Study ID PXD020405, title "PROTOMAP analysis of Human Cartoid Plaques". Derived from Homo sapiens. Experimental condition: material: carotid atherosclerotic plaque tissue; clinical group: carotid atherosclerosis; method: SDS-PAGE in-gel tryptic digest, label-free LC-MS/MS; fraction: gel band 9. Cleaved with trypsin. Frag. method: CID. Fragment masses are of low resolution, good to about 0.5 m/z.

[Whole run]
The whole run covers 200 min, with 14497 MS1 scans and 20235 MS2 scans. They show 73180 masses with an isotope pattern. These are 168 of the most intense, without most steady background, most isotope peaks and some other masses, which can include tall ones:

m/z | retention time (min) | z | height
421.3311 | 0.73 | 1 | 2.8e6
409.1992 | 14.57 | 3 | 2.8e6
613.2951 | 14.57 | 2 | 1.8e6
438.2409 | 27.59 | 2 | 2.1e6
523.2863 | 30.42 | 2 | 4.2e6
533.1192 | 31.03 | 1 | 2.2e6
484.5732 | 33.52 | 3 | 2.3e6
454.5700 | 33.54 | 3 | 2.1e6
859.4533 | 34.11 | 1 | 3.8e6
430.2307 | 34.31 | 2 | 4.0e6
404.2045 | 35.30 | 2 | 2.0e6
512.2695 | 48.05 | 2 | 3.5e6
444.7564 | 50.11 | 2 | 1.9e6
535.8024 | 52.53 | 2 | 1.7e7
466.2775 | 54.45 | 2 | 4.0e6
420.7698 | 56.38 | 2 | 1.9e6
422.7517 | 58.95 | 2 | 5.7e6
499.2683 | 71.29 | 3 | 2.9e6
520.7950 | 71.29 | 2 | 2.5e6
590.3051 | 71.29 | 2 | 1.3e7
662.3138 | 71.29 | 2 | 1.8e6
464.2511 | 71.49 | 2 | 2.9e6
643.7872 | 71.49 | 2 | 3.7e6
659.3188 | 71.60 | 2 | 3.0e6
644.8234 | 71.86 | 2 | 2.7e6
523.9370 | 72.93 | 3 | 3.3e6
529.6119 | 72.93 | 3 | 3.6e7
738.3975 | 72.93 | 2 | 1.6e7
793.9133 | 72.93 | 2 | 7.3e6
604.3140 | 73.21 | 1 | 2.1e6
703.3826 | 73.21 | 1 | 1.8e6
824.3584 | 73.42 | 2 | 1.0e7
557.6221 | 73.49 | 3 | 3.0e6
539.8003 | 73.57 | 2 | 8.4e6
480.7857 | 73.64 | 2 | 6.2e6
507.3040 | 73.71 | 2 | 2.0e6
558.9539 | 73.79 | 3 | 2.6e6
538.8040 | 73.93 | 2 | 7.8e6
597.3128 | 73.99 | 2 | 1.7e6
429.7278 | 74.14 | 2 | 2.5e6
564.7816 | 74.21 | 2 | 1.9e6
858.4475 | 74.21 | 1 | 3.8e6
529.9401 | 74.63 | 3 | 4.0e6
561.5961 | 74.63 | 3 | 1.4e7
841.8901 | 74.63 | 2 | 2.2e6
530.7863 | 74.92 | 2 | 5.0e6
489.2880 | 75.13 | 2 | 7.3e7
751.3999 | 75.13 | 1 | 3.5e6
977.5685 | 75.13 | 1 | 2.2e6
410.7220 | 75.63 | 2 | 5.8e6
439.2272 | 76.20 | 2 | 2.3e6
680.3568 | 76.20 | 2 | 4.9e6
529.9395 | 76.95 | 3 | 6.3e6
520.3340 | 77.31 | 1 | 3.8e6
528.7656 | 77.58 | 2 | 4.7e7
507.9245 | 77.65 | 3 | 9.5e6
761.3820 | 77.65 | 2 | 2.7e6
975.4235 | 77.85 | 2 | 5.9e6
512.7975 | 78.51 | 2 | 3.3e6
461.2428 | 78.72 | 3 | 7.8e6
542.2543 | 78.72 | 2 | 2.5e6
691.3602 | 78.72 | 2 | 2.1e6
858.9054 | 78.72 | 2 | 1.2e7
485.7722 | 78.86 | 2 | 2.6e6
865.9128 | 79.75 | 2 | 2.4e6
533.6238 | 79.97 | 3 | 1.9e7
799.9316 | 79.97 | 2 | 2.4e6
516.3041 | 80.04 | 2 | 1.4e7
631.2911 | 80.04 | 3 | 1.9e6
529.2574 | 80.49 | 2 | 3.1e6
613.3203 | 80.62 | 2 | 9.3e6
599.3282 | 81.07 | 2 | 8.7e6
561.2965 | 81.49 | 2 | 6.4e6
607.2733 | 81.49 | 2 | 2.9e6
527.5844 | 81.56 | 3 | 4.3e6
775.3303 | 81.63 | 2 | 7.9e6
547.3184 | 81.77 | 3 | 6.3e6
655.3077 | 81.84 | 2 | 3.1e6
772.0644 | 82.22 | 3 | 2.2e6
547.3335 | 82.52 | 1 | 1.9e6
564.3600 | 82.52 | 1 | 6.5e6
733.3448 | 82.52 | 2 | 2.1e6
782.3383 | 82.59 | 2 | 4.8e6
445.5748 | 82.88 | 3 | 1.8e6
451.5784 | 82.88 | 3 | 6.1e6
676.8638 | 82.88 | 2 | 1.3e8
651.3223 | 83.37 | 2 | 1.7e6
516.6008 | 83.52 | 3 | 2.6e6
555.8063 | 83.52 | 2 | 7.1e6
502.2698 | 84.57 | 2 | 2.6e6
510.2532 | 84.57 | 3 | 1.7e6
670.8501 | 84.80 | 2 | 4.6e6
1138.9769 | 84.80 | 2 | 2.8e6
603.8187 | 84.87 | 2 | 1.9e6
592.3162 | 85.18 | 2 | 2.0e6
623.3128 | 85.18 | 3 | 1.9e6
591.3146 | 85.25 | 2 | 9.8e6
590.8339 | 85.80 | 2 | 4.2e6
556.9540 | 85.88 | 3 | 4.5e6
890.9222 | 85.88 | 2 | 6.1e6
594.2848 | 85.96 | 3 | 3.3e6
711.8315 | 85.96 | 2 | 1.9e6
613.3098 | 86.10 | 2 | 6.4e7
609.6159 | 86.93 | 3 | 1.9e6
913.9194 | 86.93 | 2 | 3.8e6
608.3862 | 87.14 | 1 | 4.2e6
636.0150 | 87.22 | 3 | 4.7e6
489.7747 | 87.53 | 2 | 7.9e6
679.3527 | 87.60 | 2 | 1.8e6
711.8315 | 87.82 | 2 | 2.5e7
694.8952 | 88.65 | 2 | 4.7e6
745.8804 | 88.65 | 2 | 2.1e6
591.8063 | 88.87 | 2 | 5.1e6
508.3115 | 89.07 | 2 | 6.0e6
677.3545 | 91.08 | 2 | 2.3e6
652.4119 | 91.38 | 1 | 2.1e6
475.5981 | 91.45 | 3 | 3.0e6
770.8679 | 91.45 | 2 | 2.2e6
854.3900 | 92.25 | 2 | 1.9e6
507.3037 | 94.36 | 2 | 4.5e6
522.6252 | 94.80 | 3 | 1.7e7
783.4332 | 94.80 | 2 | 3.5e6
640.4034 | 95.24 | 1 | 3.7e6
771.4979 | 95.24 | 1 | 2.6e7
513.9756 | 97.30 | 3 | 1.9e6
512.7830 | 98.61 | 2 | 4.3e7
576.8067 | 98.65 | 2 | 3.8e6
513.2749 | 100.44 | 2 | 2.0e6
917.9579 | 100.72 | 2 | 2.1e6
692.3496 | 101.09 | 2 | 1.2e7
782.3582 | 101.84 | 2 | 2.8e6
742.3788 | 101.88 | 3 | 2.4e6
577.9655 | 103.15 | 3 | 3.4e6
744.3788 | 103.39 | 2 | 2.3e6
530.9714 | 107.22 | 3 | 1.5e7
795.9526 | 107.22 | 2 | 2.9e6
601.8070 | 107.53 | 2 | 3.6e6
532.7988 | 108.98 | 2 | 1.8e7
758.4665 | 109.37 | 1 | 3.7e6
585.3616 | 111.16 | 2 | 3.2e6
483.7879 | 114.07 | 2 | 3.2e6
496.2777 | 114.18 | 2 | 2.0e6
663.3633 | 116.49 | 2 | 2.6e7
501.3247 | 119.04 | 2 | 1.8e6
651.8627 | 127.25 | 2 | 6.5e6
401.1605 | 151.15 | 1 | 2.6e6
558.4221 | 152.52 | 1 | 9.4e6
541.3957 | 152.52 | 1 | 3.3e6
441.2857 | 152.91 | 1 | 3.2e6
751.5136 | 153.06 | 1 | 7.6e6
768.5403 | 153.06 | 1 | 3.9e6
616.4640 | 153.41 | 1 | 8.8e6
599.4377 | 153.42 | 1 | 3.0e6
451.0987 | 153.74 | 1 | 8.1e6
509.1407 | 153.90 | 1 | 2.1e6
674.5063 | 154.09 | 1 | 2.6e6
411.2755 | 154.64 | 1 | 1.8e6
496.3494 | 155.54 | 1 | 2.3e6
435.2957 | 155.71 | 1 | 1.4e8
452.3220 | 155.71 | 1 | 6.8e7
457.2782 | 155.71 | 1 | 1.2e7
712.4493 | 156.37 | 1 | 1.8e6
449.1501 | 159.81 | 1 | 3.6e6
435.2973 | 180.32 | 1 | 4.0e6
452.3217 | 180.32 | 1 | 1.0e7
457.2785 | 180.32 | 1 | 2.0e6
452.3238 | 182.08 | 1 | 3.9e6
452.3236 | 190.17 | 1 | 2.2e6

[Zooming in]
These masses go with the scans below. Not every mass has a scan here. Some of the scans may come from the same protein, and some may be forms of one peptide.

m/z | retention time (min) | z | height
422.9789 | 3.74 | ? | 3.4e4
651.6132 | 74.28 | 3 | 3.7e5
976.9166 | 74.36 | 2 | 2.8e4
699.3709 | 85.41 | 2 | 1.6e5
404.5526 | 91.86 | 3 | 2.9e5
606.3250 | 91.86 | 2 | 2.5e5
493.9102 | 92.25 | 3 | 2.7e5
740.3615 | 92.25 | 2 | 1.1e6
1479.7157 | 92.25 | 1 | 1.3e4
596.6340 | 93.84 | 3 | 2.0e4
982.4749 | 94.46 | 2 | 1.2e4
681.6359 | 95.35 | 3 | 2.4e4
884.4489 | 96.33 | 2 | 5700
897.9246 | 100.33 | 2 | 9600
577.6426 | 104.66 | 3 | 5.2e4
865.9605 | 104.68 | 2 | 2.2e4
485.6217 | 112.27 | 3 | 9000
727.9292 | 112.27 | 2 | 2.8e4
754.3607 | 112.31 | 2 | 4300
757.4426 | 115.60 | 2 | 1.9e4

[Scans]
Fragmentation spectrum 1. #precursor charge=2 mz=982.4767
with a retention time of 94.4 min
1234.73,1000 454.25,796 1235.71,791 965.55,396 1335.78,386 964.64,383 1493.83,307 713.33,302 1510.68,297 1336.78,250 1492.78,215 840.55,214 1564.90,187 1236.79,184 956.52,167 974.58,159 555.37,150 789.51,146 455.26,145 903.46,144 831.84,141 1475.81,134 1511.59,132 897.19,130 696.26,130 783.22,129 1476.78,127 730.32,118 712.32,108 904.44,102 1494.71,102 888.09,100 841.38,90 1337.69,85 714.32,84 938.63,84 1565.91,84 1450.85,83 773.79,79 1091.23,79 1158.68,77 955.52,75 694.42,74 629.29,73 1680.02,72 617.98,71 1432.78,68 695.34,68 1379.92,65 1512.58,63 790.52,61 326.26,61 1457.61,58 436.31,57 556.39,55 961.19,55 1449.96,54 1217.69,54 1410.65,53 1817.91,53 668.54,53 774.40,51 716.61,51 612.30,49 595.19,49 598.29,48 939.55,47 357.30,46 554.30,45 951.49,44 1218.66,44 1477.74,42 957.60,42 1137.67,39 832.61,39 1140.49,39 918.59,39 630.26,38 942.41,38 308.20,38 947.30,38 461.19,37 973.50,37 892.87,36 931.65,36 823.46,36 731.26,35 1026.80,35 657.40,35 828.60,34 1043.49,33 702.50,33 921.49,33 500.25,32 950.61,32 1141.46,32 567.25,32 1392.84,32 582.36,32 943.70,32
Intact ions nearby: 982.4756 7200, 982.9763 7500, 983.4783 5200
Fragment matches:
y(3) +PIK 357.30
y(4) +P 454.25
y(5) +T 555.37
y(6) +F 702.50
y(7) +S 789.51
y(8) +N 903.46
y(9) +A 974.58
y(10) +Y 1137.67
y(11) +P 1234.73
y(11)^2 617.98
y(12) +T 1335.78
y(12)^2 668.54
y(13) +N(deam) 1450.85
y(14) +N 1564.90
y(14)^2 783.22
y(15)^2 +D 840.55
y(16)^2 +I 897.19
b(6) 629.29
b(7) +T 730.32
b(14) 1510.68
b(17) +PPI 1817.91
y(4)-H2O 436.31
y(9)-H2O 956.52
y(11)-NH3 1217.69
y(13)-H2O 1432.78
y(16)-H2O^2 888.09
b(6)-NH3 612.30
b(7)-H2O 712.32
b(7)-NH3 713.33
b(10)-H2O 1043.49
b(14)-H2O 1492.78
y(4) iso1 455.26
y(5) iso1 556.39
b(6) iso1 630.26
b(7)-NH3 iso1 714.32
b(7) iso1 731.26
y(7) iso1 790.52
y(8) iso1 904.44
y(11)-NH3 iso1 1218.66
y(11) iso1 1235.71
y(12) iso1 1336.78
b(14) iso1 1511.59
y(14) iso1 1565.91
Rank 1: GNIDNN(deam)TPYANSFTPPIK (60%); or GNIDN(deam)NTPYANSFTPPIK (40%)
The doubt is over which residue is modified.

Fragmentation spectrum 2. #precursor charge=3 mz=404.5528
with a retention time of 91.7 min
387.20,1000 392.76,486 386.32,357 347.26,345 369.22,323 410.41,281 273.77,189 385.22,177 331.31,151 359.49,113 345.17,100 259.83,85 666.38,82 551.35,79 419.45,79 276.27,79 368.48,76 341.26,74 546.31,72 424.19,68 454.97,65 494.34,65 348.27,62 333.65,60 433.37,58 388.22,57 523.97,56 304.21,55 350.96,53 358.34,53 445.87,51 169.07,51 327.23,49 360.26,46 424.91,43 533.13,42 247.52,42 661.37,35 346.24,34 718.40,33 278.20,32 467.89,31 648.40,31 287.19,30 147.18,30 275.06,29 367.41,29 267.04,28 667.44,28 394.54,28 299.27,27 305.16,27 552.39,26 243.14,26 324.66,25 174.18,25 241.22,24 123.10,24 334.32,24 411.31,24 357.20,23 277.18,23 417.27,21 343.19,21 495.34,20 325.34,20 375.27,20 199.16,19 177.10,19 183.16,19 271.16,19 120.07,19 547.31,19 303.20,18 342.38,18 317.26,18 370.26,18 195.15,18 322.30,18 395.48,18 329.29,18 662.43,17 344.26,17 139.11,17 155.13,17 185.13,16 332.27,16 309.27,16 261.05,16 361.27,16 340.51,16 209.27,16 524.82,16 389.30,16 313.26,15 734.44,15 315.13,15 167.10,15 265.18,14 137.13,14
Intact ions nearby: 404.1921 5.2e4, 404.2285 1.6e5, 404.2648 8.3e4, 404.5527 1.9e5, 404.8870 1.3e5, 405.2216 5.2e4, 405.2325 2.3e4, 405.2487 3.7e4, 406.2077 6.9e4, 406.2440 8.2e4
Fragment matches:
y(1) +K 147.18
y(3) +SL 347.26
y(4) +F 494.34
y(5) +G 551.35
y(6) +D 666.38
b(2) +FR 304.21
b(3) +I 417.27
b(4) +E 546.31
b(4)^2 273.77
b(5) +D 661.37
b(5)^2 331.31
b(6) +G 718.40
b(6)^2 359.49
b(2)-NH3 287.19
y(4) iso1 495.34
b(4) iso1 547.31
y(5) iso1 552.39
b(5) iso1 662.43
y(6) iso1 667.44
Rank 1: FRIEDGFSLK (99%)

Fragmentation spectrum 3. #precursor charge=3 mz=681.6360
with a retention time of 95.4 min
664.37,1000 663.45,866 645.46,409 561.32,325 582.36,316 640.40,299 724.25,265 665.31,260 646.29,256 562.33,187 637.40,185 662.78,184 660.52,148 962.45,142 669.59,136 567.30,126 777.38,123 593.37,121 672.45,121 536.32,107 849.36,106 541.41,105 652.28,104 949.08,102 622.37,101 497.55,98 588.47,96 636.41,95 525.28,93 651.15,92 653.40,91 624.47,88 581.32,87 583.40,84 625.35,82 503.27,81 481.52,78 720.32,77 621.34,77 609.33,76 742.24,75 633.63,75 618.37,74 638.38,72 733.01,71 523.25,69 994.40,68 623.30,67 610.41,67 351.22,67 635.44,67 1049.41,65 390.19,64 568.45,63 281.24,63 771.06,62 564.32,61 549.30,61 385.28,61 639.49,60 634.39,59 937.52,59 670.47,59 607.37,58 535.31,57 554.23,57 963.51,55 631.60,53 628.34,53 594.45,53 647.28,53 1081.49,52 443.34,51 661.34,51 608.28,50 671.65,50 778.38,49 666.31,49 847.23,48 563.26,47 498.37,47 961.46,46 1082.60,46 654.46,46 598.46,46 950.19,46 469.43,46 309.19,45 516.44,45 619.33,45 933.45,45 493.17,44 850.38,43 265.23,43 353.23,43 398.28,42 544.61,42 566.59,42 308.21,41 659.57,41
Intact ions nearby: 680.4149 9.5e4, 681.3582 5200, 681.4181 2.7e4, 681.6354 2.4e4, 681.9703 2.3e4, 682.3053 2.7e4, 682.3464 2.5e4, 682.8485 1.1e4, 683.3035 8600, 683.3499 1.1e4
Fragment matches:
y(3) +GM(ox)K 351.22
y(5) +PL 561.32
y(7) +SE 777.38
y(8) +C(cam) 937.52
y(9) +G 994.40
y(9)^2 497.55
y(10) +S 1081.49
y(10)^2 541.41
y(12)^2 +EL 662.78
b(3) +M(ox)EL 390.19
b(4) +L 503.27
b(6) +GC(cam) 720.32
b(7) +E 849.36
b(8) +L 962.45
b(9) +S 1049.41
b(9)^2 525.28
y(6)-H2O 672.45
y(7) iso1 778.38
b(7) iso1 850.38
b(8) iso1 963.51
Rank 1: M(ox)ELLGC(cam)ELSGC(cam)SEPLGM(ox)K (99%)

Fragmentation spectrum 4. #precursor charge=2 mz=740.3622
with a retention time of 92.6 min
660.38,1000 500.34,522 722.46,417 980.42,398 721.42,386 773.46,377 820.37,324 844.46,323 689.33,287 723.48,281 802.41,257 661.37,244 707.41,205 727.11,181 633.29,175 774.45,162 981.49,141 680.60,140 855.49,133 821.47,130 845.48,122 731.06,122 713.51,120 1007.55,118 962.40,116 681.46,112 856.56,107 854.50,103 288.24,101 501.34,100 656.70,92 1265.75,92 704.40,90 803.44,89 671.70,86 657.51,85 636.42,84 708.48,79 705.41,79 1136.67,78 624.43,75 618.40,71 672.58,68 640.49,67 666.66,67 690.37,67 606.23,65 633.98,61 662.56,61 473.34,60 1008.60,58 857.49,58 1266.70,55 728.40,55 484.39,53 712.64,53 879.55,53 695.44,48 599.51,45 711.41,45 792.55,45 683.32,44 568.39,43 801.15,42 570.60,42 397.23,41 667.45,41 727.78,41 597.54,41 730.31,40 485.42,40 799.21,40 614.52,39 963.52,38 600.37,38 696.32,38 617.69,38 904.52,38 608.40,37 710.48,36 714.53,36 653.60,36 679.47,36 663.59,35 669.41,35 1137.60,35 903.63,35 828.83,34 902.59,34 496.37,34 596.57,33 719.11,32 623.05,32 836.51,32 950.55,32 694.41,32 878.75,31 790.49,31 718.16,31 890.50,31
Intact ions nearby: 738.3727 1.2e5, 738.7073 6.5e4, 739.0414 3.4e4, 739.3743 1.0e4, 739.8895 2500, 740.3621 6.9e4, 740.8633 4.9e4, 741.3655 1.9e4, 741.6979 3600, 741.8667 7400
Fragment matches:
y(2) +LR 288.24
y(4) +PD 500.34
y(5) +C(cam) 660.38
y(6) +I 773.46
y(7) +A 844.46
y(8) +Y 1007.55
y(9) +E 1136.67
y(10) +E 1265.75
y(10)^2 633.29
b(4) 473.34
b(5) +Y 636.42
b(6) +A 707.41
b(7) +I 820.37
b(8) +C(cam) 980.42
b(5)-H2O 618.40
b(6)-H2O 689.33
b(7)-H2O 802.41
b(8)-H2O 962.40
a(5) 608.40
y(4) iso1 501.34
y(5) iso1 661.37
b(6)-H2O iso1 690.37
b(6) iso1 708.48
y(6) iso1 774.45
b(7)-H2O iso1 803.44
b(7) iso1 821.47
y(7) iso1 845.48
b(8)-H2O iso1 963.52
b(8) iso1 981.49
y(8) iso1 1008.60
y(9) iso1 1137.60
y(10) iso1 1266.70
Rank 1: TIEEYAIC(cam)PDLR (99%)

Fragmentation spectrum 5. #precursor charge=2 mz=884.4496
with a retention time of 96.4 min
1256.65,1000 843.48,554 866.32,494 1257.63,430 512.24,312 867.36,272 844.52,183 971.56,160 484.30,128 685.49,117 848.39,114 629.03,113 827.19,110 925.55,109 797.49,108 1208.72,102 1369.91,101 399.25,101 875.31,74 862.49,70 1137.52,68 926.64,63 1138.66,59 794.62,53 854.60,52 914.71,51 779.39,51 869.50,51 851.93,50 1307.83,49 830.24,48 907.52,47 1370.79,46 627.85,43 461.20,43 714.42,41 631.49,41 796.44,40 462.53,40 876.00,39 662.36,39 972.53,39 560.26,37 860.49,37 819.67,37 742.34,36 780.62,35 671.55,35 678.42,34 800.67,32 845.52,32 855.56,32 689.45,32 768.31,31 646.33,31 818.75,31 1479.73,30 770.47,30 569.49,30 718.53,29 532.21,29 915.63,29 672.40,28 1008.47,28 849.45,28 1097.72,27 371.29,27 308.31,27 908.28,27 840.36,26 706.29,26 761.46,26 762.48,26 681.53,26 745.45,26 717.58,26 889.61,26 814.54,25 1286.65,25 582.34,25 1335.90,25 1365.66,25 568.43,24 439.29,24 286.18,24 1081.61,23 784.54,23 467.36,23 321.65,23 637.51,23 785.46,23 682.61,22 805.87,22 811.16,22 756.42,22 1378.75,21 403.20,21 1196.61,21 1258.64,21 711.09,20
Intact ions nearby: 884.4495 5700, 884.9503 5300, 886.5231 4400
Fragment matches:
y(4) 461.20
y(5) +V 560.26
y(6) +E 689.45
y(8) +PG 843.48
y(10) +GA 971.56
y(13) +PST 1256.65
y(13)^2 629.03
y(14) +L 1369.91
y(14)^2 685.49
y(17)^2 +GLL 827.19
b(3) +N(deam)GL 286.18
b(4) +L 399.25
b(5) +L 512.24
b(8) +PST 797.49
b(9) +G 854.60
b(10) +A 925.55
b(13) +PGE 1208.72
b(14) +V 1307.83
b(16) +GD 1479.73
b(7)-H2O 678.42
b(10)-H2O 907.52
a(4) 371.29
a(5) 484.30
y(8) iso1 844.52
b(9) iso1 855.56
b(10) iso1 926.64
y(10) iso1 972.53
y(13) iso1 1257.63
y(14) iso1 1370.79
Rank 1: N(deam)GLLLPSTGAPGEVGDNR (95%)

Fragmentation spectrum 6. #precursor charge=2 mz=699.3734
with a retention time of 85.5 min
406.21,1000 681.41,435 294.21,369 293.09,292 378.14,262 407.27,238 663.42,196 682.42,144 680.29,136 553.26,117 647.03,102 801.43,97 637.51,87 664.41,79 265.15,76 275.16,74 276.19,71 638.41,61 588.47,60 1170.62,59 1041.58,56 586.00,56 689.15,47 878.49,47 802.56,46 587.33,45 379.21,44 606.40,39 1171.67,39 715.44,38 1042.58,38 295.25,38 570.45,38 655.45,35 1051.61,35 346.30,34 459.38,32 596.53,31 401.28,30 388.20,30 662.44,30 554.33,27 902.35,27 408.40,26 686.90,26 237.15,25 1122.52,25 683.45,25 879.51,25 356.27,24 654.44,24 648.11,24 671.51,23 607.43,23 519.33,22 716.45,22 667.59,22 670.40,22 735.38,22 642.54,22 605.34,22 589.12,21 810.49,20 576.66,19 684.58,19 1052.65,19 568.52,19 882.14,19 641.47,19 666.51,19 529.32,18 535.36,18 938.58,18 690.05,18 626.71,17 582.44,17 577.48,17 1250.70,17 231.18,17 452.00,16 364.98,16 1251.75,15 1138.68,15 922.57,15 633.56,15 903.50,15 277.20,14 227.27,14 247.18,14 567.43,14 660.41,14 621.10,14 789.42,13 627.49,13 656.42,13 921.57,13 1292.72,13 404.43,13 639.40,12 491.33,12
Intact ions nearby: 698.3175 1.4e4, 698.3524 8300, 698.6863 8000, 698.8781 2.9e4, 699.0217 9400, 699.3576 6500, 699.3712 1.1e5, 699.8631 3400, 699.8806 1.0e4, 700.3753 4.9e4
Fragment matches:
y(2) +QK 275.16
y(3) +A 346.30
y(4) +L 459.38
y(5) +Q 587.33
y(5)^2 294.21
y(6) +Q 715.44
y(7) +Y 878.49
y(8) +Y 1041.58
y(9) +E 1170.62
y(9)^2 586.00
y(10)^2 +I 642.54
b(3) +LIE 356.27
b(4) +Y 519.33
b(5) +Y 682.42
b(8) +QQL 1051.61
b(9) +A 1122.52
y(5)-NH3 570.45
b(5) iso1 683.45
y(6) iso1 716.45
y(7) iso1 879.51
y(8) iso1 1042.58
b(8) iso1 1052.65
y(9) iso1 1171.67
Rank 1: LIEYYQQLAQK as its M+1 isotope (90%)

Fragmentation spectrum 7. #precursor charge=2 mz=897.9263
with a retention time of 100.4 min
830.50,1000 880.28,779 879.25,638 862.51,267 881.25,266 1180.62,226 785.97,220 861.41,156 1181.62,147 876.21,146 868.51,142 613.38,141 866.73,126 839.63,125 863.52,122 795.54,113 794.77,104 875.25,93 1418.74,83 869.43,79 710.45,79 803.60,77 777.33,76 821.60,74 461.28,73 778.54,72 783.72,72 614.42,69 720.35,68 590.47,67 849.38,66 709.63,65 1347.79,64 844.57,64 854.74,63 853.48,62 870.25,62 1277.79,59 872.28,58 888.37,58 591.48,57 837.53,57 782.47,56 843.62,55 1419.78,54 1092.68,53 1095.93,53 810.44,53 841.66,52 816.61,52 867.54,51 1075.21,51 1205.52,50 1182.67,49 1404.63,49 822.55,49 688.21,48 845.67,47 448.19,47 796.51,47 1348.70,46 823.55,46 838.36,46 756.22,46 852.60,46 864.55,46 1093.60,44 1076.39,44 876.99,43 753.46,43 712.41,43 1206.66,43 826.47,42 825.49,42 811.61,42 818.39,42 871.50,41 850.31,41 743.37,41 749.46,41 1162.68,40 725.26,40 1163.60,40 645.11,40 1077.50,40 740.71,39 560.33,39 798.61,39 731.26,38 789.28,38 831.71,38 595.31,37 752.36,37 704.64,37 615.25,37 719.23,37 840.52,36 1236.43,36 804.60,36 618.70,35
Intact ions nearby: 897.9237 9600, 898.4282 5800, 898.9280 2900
Fragment matches:
y(5) 448.19
y(7) +AA 590.47
b(4) 461.28
b(5) +V 560.33
b(7) +NE 803.60
b(11) 1205.52
b(13) +AA 1347.79
b(14) +A 1418.74
b(7) iso1 804.60
b(11) iso1 1206.66
b(13) iso1 1348.70
b(14) iso1 1419.78
Rank 1: AFLEVNEEGSEAAASTAV (60%)

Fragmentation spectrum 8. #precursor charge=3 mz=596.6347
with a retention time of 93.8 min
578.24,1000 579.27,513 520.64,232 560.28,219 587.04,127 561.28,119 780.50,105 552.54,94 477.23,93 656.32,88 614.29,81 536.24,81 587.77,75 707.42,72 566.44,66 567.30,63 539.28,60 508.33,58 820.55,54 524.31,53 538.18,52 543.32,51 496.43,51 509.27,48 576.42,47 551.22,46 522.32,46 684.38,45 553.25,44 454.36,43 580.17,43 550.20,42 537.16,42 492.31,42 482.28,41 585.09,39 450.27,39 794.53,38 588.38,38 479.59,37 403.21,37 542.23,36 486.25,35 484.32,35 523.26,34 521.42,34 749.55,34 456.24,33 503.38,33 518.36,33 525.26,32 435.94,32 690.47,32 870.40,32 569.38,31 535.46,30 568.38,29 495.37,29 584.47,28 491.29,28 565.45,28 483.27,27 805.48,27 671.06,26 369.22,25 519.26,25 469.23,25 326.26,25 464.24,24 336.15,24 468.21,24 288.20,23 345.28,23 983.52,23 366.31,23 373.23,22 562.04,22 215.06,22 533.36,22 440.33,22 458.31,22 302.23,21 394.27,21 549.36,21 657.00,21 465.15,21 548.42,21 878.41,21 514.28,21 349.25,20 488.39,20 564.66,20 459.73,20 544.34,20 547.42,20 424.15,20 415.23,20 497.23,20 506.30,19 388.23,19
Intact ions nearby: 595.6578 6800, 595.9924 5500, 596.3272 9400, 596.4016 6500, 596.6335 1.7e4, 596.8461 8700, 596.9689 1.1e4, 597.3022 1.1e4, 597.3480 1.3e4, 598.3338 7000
Fragment matches:
y(2) +C(pam)R 349.25
y(3) +Q 477.23
y(8)^2 552.54
b(8) 684.38
b(9) +W 870.40
b(10) +L 983.52
b(13)^2 +DNV 656.32
Rank 1: VGAGTGQIWLDNVQC(pam)R (40%)

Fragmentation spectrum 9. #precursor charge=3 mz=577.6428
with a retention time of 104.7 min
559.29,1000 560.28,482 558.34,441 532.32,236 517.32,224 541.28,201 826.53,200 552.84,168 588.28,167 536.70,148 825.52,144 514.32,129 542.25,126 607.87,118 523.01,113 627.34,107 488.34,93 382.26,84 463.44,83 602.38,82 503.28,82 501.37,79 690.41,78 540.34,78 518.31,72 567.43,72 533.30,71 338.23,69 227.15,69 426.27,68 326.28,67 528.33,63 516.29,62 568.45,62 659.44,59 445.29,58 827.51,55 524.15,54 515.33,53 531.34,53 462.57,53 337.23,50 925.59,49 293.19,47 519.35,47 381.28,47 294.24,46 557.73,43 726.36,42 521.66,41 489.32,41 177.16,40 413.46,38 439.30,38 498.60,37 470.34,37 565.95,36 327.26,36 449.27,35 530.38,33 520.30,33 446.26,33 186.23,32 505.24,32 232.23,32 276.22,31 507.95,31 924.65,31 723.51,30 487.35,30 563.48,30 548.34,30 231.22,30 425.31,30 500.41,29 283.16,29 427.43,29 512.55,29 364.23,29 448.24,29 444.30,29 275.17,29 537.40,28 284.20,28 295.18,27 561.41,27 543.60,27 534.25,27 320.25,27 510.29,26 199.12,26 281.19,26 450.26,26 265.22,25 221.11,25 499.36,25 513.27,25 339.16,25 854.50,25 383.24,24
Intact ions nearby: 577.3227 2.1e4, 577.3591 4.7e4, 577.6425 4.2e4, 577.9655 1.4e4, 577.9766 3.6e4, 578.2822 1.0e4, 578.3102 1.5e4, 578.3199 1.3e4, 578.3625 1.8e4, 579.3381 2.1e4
Fragment matches:
y(5) 517.32
y(6) +A 588.28
y(10)^2 503.28
y(11)^2 +V 552.84
y(12)^2 +V 602.38
b(5) 528.33
b(6) +V 627.34
b(7) +V 726.36
b(8) +Q 854.50
b(10)^2 +M(ox)A 536.70
b(12)^2 +AA 607.87
y(5) iso1 518.31
Rank 1: TAIEIVVQM(ox)AAAN(deam)GIGR (85%)

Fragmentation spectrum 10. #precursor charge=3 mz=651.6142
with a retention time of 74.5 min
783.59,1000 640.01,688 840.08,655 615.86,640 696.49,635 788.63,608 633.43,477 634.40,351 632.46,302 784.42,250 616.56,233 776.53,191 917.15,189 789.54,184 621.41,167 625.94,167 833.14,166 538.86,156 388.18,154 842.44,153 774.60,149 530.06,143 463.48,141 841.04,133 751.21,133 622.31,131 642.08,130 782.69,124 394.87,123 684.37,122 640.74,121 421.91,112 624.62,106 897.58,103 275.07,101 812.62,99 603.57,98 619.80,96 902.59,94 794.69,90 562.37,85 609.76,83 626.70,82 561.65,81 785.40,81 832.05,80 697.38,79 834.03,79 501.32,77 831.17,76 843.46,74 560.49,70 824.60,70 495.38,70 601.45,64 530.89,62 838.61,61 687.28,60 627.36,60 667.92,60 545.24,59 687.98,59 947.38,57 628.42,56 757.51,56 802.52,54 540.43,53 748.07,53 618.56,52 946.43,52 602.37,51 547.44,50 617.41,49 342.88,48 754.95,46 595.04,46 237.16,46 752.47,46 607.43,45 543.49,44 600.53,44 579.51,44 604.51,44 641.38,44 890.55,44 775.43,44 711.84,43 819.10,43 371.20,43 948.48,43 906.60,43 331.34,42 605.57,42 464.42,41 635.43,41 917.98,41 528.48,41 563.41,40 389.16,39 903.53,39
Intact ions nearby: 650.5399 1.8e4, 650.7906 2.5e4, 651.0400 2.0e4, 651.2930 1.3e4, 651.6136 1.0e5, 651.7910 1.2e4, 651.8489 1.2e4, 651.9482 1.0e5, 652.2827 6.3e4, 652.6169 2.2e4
Fragment matches:
y(4) 540.43
y(5) +S 627.36
y(6) +G 684.37
y(8) +GT 842.44
y(8)^2 421.91
y(10)^2 +SF 538.86
y(11)^2 +E 603.57
y(13)^2 +GE 696.49
y(14)^2 +C(pam) 783.59
y(15)^2 +L 840.08
b(2) +C(cam)N 275.07
b(3) +L 388.18
b(4) +C(pam) 562.37
b(3) iso1 389.16
b(4) iso1 563.41
y(8) iso1 843.46
Rank 1: C(cam)NLC(pam)GEESFGTGSDHLR (90%)

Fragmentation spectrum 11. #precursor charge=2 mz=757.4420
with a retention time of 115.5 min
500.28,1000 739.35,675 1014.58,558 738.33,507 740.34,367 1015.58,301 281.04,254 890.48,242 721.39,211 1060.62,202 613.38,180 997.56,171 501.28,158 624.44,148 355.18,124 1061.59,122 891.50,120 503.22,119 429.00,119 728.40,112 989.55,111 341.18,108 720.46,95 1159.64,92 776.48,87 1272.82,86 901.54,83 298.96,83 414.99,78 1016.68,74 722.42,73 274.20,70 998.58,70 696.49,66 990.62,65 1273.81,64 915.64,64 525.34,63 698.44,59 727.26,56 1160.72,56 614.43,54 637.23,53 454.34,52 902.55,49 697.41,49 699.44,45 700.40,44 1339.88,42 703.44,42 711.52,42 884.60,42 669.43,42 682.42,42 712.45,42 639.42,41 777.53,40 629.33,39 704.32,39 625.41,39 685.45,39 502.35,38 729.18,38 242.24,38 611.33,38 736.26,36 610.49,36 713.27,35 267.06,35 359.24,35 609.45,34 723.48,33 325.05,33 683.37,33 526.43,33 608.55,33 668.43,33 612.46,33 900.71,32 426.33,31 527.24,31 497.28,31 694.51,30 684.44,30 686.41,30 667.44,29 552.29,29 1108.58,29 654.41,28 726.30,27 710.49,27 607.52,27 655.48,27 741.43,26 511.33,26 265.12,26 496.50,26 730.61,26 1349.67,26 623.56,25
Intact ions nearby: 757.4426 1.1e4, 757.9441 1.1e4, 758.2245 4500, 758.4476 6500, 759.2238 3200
Fragment matches:
y(2) +VR 274.20
y(4) +PE 500.28
y(5) +I 613.38
y(6) +Y 776.48
y(7) +N 890.48
y(8) +V 989.55
y(9) +A 1060.62
y(10) +V 1159.64
y(11) +L 1272.82
b(2) +IQ 242.24
b(3) +L 355.18
b(4) +V 454.34
b(5) +A 525.34
b(6) +V 624.44
b(7) +N 738.33
b(8) +Y 901.54
b(9) +I 1014.58
b(12) +PEV 1339.88
b(7)-H2O 720.46
b(7)-NH3 721.39
b(9)-NH3 997.56
a(4) 426.33
a(5) 497.28
a(7) 710.49
y(4) iso1 501.28
y(5) iso1 614.43
b(6) iso1 625.41
b(7)-NH3 iso1 722.42
y(6) iso1 777.53
y(7) iso1 891.50
b(8) iso1 902.55
y(8) iso1 990.62
b(9)-NH3 iso1 998.58
b(9) iso1 1015.58
y(9) iso1 1061.59
y(10) iso1 1160.72
y(11) iso1 1273.81
Rank 1: IQLVAVNYIPEVR (99%)

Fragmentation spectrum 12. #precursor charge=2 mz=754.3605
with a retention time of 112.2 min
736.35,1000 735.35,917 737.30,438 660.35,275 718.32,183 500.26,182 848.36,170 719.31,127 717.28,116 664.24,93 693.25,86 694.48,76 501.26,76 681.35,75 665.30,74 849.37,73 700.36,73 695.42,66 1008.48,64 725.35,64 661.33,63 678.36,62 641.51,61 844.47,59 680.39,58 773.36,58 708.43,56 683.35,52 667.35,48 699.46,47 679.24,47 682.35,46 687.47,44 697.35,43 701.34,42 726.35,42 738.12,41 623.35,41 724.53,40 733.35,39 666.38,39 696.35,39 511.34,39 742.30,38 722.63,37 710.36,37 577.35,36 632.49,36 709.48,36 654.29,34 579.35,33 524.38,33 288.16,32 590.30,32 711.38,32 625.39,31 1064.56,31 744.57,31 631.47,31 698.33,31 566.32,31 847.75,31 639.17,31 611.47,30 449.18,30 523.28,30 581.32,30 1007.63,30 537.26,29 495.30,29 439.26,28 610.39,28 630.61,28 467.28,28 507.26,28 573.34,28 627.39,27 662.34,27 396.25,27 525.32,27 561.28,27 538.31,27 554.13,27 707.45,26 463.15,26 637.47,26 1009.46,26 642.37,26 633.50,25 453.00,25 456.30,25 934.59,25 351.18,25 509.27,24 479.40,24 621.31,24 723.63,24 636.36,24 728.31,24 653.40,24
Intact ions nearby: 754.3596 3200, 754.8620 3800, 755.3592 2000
Compared with scan 4, this peptide measures about 28.00 Da heavier. Shared peaks include scan 4's y(2), y(4), y(5) and y(7). Shifted by that mass: scan 4's b(5) to 664.24, b(6) to 735.35, b(7) to 848.36, b(8) to 1008.48.
Fragment matches:
y(2) +LR 288.16
y(4) +PD 500.26
y(5) +C(cam) 660.35
y(7) +AI 844.47
b(5) 664.24
b(6) +A 735.35
b(7) +I 848.36
b(8) +C(cam) 1008.48
b(6)-H2O 717.28
b(6)-NH3 718.32
a(5) 636.36
y(5) iso1 661.33
b(7) iso1 849.37
b(8) iso1 1009.46
Rank 1: (fo)-TIEEYAIC(cam)PDLR (90%)

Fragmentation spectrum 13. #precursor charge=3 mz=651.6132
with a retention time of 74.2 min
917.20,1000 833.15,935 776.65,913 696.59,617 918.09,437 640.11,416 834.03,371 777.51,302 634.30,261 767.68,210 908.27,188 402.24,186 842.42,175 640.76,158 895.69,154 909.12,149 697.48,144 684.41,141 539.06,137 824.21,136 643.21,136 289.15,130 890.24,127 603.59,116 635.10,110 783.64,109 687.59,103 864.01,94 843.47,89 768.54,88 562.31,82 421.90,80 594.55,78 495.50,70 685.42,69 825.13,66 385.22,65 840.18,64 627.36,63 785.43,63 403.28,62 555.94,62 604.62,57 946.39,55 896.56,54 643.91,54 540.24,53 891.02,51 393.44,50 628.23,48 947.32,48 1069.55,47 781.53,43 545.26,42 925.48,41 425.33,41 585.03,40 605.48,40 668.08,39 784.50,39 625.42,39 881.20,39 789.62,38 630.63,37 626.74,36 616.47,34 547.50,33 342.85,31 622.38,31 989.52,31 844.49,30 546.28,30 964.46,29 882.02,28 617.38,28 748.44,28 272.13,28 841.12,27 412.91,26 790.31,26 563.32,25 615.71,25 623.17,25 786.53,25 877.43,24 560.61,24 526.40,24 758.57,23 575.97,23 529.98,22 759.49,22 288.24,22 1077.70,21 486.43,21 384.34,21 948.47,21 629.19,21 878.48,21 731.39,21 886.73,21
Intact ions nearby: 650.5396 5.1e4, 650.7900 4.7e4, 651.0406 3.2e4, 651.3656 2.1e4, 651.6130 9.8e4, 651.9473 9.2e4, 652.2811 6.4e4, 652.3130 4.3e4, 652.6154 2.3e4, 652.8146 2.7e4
The same precursor as scan 10 and at about the same time. A modification may sit on another residue here, which would move the fragments between the two sites. Shared peaks include that scan's b(4), y(5), y(6), y(8), y(8)^2, y(10)^2, y(11)^2 and y(13)^2.
Fragment matches:
y(2) +LR 288.24
y(3) +H 425.33
y(5) +SD 627.36
y(6) +G 684.41
y(7) +T 785.43
y(8) +G 842.42
y(8)^2 421.90
y(9) +F 989.52
y(10)^2 +S 539.06
y(11)^2 +E 603.59
y(13)^2 +GE 696.59
y(14)^2 +C(cam) 776.65
y(15)^2 +L 833.15
b(2) +C(pam)N 289.15
b(3) +L 402.24
b(4) +C(cam) 562.31
b(6) +GE 748.44
b(7) +E 877.43
b(8) +S 964.46
y(13)-H2O^2 687.59
y(16)^2 or b(16)^2 890.24
b(3) iso1 403.28
b(4) iso1 563.32
y(6) iso1 685.42
y(7) iso1 786.53
y(8) iso1 843.47
Rank 1: C(pam)NLC(cam)GEESFGTGSDHLR (70%)

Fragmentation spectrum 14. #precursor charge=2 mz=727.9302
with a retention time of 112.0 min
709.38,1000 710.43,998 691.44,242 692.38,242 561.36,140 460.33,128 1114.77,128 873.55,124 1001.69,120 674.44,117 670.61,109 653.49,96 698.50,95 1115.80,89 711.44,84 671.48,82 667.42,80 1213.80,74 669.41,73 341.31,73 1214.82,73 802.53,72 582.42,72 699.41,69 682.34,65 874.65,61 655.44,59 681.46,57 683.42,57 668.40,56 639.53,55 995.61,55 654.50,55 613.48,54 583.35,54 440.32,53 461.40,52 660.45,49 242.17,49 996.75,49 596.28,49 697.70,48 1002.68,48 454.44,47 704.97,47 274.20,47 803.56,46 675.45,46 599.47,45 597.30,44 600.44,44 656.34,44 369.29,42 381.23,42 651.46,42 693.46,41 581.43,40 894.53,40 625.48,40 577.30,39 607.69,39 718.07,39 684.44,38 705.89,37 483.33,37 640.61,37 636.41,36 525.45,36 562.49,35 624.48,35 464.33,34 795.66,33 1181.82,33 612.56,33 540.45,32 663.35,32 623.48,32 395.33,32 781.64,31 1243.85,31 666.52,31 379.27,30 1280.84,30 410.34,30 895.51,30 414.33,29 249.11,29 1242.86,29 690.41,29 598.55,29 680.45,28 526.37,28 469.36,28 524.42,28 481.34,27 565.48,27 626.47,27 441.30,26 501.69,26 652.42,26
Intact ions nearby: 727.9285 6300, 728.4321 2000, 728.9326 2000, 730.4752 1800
Fragment matches:
y(2) +VR 274.20
y(3) +W 460.33
y(4) +T 561.36
y(5) +L 674.44
y(6) +Q 802.53
y(7) +A 873.55
y(8) +Q 1001.69
y(9) +L 1114.77
y(10) +V 1213.80
b(2) +LQ 242.17
b(3) +V 341.31
b(4) +L 454.44
b(5) +Q 582.42
b(6) +A 653.49
b(7) +Q 781.64
b(8) +L 894.53
b(9) +T 995.61
b(10) +W 1181.82
b(11) +V 1280.84
b(5)-NH3 565.48
b(6)-NH3 636.41
a(6) 625.48
y(3) iso1 461.40
y(4) iso1 562.49
y(5) iso1 675.45
y(6) iso1 803.56
y(7) iso1 874.65
b(8) iso1 895.51
y(8) iso1 1002.68
y(9) iso1 1115.80
Rank 1: LQVLQAQLTWVR (99%)

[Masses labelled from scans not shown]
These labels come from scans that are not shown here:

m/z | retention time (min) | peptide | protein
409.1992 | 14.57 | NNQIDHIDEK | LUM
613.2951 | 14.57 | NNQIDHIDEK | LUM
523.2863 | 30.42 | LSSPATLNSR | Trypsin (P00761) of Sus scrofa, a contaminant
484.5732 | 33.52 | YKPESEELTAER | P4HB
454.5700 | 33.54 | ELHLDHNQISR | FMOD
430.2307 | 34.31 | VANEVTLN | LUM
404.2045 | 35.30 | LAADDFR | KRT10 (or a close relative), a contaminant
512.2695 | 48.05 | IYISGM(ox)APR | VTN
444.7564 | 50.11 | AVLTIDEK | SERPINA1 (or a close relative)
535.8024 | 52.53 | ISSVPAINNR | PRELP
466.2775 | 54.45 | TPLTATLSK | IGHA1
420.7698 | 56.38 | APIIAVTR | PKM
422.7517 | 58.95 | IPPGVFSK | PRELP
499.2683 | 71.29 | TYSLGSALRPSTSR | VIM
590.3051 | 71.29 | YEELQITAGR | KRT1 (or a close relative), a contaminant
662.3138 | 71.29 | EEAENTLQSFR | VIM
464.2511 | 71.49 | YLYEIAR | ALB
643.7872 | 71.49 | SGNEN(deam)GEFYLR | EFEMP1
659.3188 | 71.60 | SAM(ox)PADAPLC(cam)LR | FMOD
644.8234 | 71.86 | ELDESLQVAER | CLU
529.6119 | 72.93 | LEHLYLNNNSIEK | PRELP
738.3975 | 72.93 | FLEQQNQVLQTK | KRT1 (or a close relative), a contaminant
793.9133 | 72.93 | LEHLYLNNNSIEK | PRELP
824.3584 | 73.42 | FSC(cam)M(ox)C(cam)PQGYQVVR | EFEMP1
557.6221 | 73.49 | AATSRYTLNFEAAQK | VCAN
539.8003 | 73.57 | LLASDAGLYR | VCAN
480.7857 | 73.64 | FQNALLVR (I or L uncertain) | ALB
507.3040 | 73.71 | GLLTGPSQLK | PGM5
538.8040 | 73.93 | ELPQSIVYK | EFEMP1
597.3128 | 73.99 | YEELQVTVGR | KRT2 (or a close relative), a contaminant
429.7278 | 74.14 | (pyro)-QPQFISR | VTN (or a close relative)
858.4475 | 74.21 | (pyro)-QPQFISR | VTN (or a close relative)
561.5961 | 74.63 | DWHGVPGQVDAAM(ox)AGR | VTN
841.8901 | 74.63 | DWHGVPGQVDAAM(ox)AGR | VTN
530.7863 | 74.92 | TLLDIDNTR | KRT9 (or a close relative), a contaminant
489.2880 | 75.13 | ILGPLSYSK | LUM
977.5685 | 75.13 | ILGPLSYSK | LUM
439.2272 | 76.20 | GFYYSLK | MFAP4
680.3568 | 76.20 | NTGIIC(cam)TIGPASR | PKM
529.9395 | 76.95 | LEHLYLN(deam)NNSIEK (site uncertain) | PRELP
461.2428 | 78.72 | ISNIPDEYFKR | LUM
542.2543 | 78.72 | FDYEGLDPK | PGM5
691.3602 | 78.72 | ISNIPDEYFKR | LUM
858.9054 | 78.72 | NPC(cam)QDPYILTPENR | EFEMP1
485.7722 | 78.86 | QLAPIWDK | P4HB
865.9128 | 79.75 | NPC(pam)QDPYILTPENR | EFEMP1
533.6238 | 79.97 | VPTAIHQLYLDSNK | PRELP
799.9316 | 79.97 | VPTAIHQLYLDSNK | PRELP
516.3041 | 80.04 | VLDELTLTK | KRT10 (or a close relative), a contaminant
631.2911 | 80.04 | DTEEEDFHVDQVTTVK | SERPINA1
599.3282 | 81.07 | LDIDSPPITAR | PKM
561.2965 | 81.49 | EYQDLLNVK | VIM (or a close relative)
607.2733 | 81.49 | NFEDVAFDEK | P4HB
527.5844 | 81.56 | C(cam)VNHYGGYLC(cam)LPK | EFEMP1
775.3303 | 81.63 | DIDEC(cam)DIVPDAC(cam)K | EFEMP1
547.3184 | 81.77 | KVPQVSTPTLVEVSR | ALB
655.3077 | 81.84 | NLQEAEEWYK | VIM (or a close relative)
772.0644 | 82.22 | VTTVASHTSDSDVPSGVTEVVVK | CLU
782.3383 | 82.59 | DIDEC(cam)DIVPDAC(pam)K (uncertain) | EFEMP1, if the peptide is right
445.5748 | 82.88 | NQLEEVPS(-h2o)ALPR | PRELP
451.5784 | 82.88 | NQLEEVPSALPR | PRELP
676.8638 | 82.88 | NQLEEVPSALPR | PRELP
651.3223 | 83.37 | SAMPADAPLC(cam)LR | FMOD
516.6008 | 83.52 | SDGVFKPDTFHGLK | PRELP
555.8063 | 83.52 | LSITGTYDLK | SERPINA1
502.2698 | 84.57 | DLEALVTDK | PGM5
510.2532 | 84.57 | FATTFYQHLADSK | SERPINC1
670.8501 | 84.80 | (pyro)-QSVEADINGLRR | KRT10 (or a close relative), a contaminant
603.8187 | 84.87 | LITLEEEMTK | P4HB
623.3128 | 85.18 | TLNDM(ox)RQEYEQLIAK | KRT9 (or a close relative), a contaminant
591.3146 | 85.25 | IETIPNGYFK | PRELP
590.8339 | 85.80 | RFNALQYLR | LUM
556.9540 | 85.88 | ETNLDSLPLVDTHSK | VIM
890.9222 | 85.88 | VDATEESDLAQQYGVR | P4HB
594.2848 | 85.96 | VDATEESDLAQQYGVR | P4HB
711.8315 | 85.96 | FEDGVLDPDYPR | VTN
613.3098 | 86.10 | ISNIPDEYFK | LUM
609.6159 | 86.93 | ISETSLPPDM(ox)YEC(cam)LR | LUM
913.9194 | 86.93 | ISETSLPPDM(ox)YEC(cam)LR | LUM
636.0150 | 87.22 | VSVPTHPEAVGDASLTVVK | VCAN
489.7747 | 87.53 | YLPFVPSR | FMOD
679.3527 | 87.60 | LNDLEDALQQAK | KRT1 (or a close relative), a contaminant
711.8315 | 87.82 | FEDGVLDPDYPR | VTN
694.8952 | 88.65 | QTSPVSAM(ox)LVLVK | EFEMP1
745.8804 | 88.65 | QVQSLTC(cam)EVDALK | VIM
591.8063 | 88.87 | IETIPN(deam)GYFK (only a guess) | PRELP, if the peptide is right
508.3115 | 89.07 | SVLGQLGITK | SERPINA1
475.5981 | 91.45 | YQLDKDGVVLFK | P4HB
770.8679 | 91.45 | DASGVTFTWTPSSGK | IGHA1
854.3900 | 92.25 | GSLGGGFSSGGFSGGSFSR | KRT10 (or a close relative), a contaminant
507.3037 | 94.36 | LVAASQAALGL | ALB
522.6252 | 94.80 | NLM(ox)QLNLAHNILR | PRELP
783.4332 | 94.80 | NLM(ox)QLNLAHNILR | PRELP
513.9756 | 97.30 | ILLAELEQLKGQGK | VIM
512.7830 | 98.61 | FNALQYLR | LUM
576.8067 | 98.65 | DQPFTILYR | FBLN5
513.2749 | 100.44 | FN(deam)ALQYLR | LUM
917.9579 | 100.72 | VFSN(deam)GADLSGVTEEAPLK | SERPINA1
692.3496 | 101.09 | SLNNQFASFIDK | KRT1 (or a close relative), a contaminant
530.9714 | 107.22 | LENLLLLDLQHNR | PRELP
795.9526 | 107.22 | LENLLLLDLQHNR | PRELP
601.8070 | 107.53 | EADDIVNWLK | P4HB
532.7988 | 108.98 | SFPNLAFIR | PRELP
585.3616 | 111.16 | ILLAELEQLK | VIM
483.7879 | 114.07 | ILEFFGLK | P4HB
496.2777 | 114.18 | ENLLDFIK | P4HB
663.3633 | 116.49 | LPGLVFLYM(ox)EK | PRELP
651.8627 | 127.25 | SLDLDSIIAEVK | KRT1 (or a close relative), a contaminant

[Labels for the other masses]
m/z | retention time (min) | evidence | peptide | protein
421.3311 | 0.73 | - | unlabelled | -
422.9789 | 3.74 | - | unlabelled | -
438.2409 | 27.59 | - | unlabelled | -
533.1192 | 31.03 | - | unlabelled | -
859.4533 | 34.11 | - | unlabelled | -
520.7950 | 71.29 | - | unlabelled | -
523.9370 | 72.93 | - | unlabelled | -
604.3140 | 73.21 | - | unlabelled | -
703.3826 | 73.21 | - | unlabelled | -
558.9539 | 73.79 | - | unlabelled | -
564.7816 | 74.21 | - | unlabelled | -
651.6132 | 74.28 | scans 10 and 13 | C(cam)NLC(pam)GEESFGTGSDHLR | PGM5
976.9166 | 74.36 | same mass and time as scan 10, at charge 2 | C(cam)NLC(pam)GEESFGTGSDHLR | PGM5
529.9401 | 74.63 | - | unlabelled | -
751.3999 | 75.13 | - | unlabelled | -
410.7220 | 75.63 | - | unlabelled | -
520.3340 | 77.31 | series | likely a PEG-type polymer or detergent, one of a series 44.026 Da apart in neutral mass | -
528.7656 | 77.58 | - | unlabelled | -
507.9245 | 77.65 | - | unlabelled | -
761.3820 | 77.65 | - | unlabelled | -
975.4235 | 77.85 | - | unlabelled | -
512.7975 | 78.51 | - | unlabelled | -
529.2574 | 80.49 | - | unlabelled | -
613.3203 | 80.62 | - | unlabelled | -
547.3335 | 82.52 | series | likely a PEG-type polymer or detergent, one of a series 44.026 Da apart in neutral mass | -
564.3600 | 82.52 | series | likely a PEG-type polymer or detergent, one of a series 44.026 Da apart in neutral mass | -
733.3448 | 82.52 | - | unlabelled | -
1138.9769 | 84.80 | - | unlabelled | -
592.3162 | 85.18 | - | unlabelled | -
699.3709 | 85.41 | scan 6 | LIEYYQQLAQK as its M+1 isotope | DCTN4
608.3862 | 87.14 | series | likely a PEG-type polymer or detergent, one of a series 44.026 Da apart in neutral mass | -
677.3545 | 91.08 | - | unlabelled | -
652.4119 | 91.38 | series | likely a PEG-type polymer or detergent, one of a series 44.026 Da apart in neutral mass | -
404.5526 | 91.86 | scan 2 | FRIEDGFSLK | SERPINC1
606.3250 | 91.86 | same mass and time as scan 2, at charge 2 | FRIEDGFSLK | SERPINC1
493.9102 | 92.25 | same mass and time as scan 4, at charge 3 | TIEEYAIC(cam)PDLR | PGM5
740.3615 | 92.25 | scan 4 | TIEEYAIC(cam)PDLR | PGM5
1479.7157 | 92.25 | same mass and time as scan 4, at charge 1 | TIEEYAIC(cam)PDLR | PGM5
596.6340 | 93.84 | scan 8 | VGAGTGQIWLDNVQC(pam)R (only a guess) | MARCO, if the peptide is right
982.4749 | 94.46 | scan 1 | GNIDNN(deam)TPYANSFTPPIK (site uncertain) | EDIL3
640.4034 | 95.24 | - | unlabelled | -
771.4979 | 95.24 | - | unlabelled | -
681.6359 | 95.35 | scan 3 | M(ox)ELLGC(cam)ELSGC(cam)SEPLGM(ox)K | EDIL3
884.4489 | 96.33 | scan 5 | N(deam)GLLLPSTGAPGEVGDNR | FGL2
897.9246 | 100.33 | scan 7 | AFLEVNEEGSEAAASTAV (uncertain) | SERPINC1, if the peptide is right
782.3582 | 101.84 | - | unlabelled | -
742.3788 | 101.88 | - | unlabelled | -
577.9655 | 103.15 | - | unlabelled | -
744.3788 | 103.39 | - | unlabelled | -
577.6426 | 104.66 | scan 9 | TAIEIVVQM(ox)AAAN(deam)GIGR | PGM5
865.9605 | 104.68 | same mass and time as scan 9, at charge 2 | TAIEIVVQM(ox)AAAN(deam)GIGR | PGM5
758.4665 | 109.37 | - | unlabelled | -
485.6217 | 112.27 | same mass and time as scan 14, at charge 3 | LQVLQAQLTWVR | MARCO
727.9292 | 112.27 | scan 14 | LQVLQAQLTWVR | MARCO
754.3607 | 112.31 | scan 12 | (fo)-TIEEYAIC(cam)PDLR | PGM5
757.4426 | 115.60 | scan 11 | IQLVAVNYIPEVR | DCTN4
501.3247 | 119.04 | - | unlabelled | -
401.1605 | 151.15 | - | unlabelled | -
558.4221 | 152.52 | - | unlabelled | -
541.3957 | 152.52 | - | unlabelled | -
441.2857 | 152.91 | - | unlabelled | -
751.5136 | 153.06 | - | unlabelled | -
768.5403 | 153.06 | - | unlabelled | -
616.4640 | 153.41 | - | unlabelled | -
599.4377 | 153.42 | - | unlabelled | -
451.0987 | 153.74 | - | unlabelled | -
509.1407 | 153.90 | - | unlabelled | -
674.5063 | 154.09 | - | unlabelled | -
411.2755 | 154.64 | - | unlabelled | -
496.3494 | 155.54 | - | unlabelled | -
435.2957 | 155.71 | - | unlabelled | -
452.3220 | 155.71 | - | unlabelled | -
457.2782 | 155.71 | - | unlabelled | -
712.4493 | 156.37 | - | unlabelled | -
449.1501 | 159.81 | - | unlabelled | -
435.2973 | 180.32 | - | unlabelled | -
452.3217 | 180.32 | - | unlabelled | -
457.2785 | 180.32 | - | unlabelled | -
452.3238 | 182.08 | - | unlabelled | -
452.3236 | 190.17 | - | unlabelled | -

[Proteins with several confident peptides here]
- Scans 1 and 3: 2 peptides of EGF-like repeat and discoidin I-like domain-containing protein 3 (EDIL3, O43854). These scans cover residues 273-290 and 309-326 of its 480 residues.
- Scans 4, 9, 10 and 12: 3 peptides of Phosphoglucomutase-like protein 5 (PGM5, Q15124). These scans cover residues 74-90, 158-169 and 376-392 of its 567 residues. Scan 13 may belong here too.
- Scans 6 and 11: 2 peptides of Dynactin subunit 4 (DCTN4, Q9UJW0). These scans cover residues 147-157 and 298-310 of its 460 residues.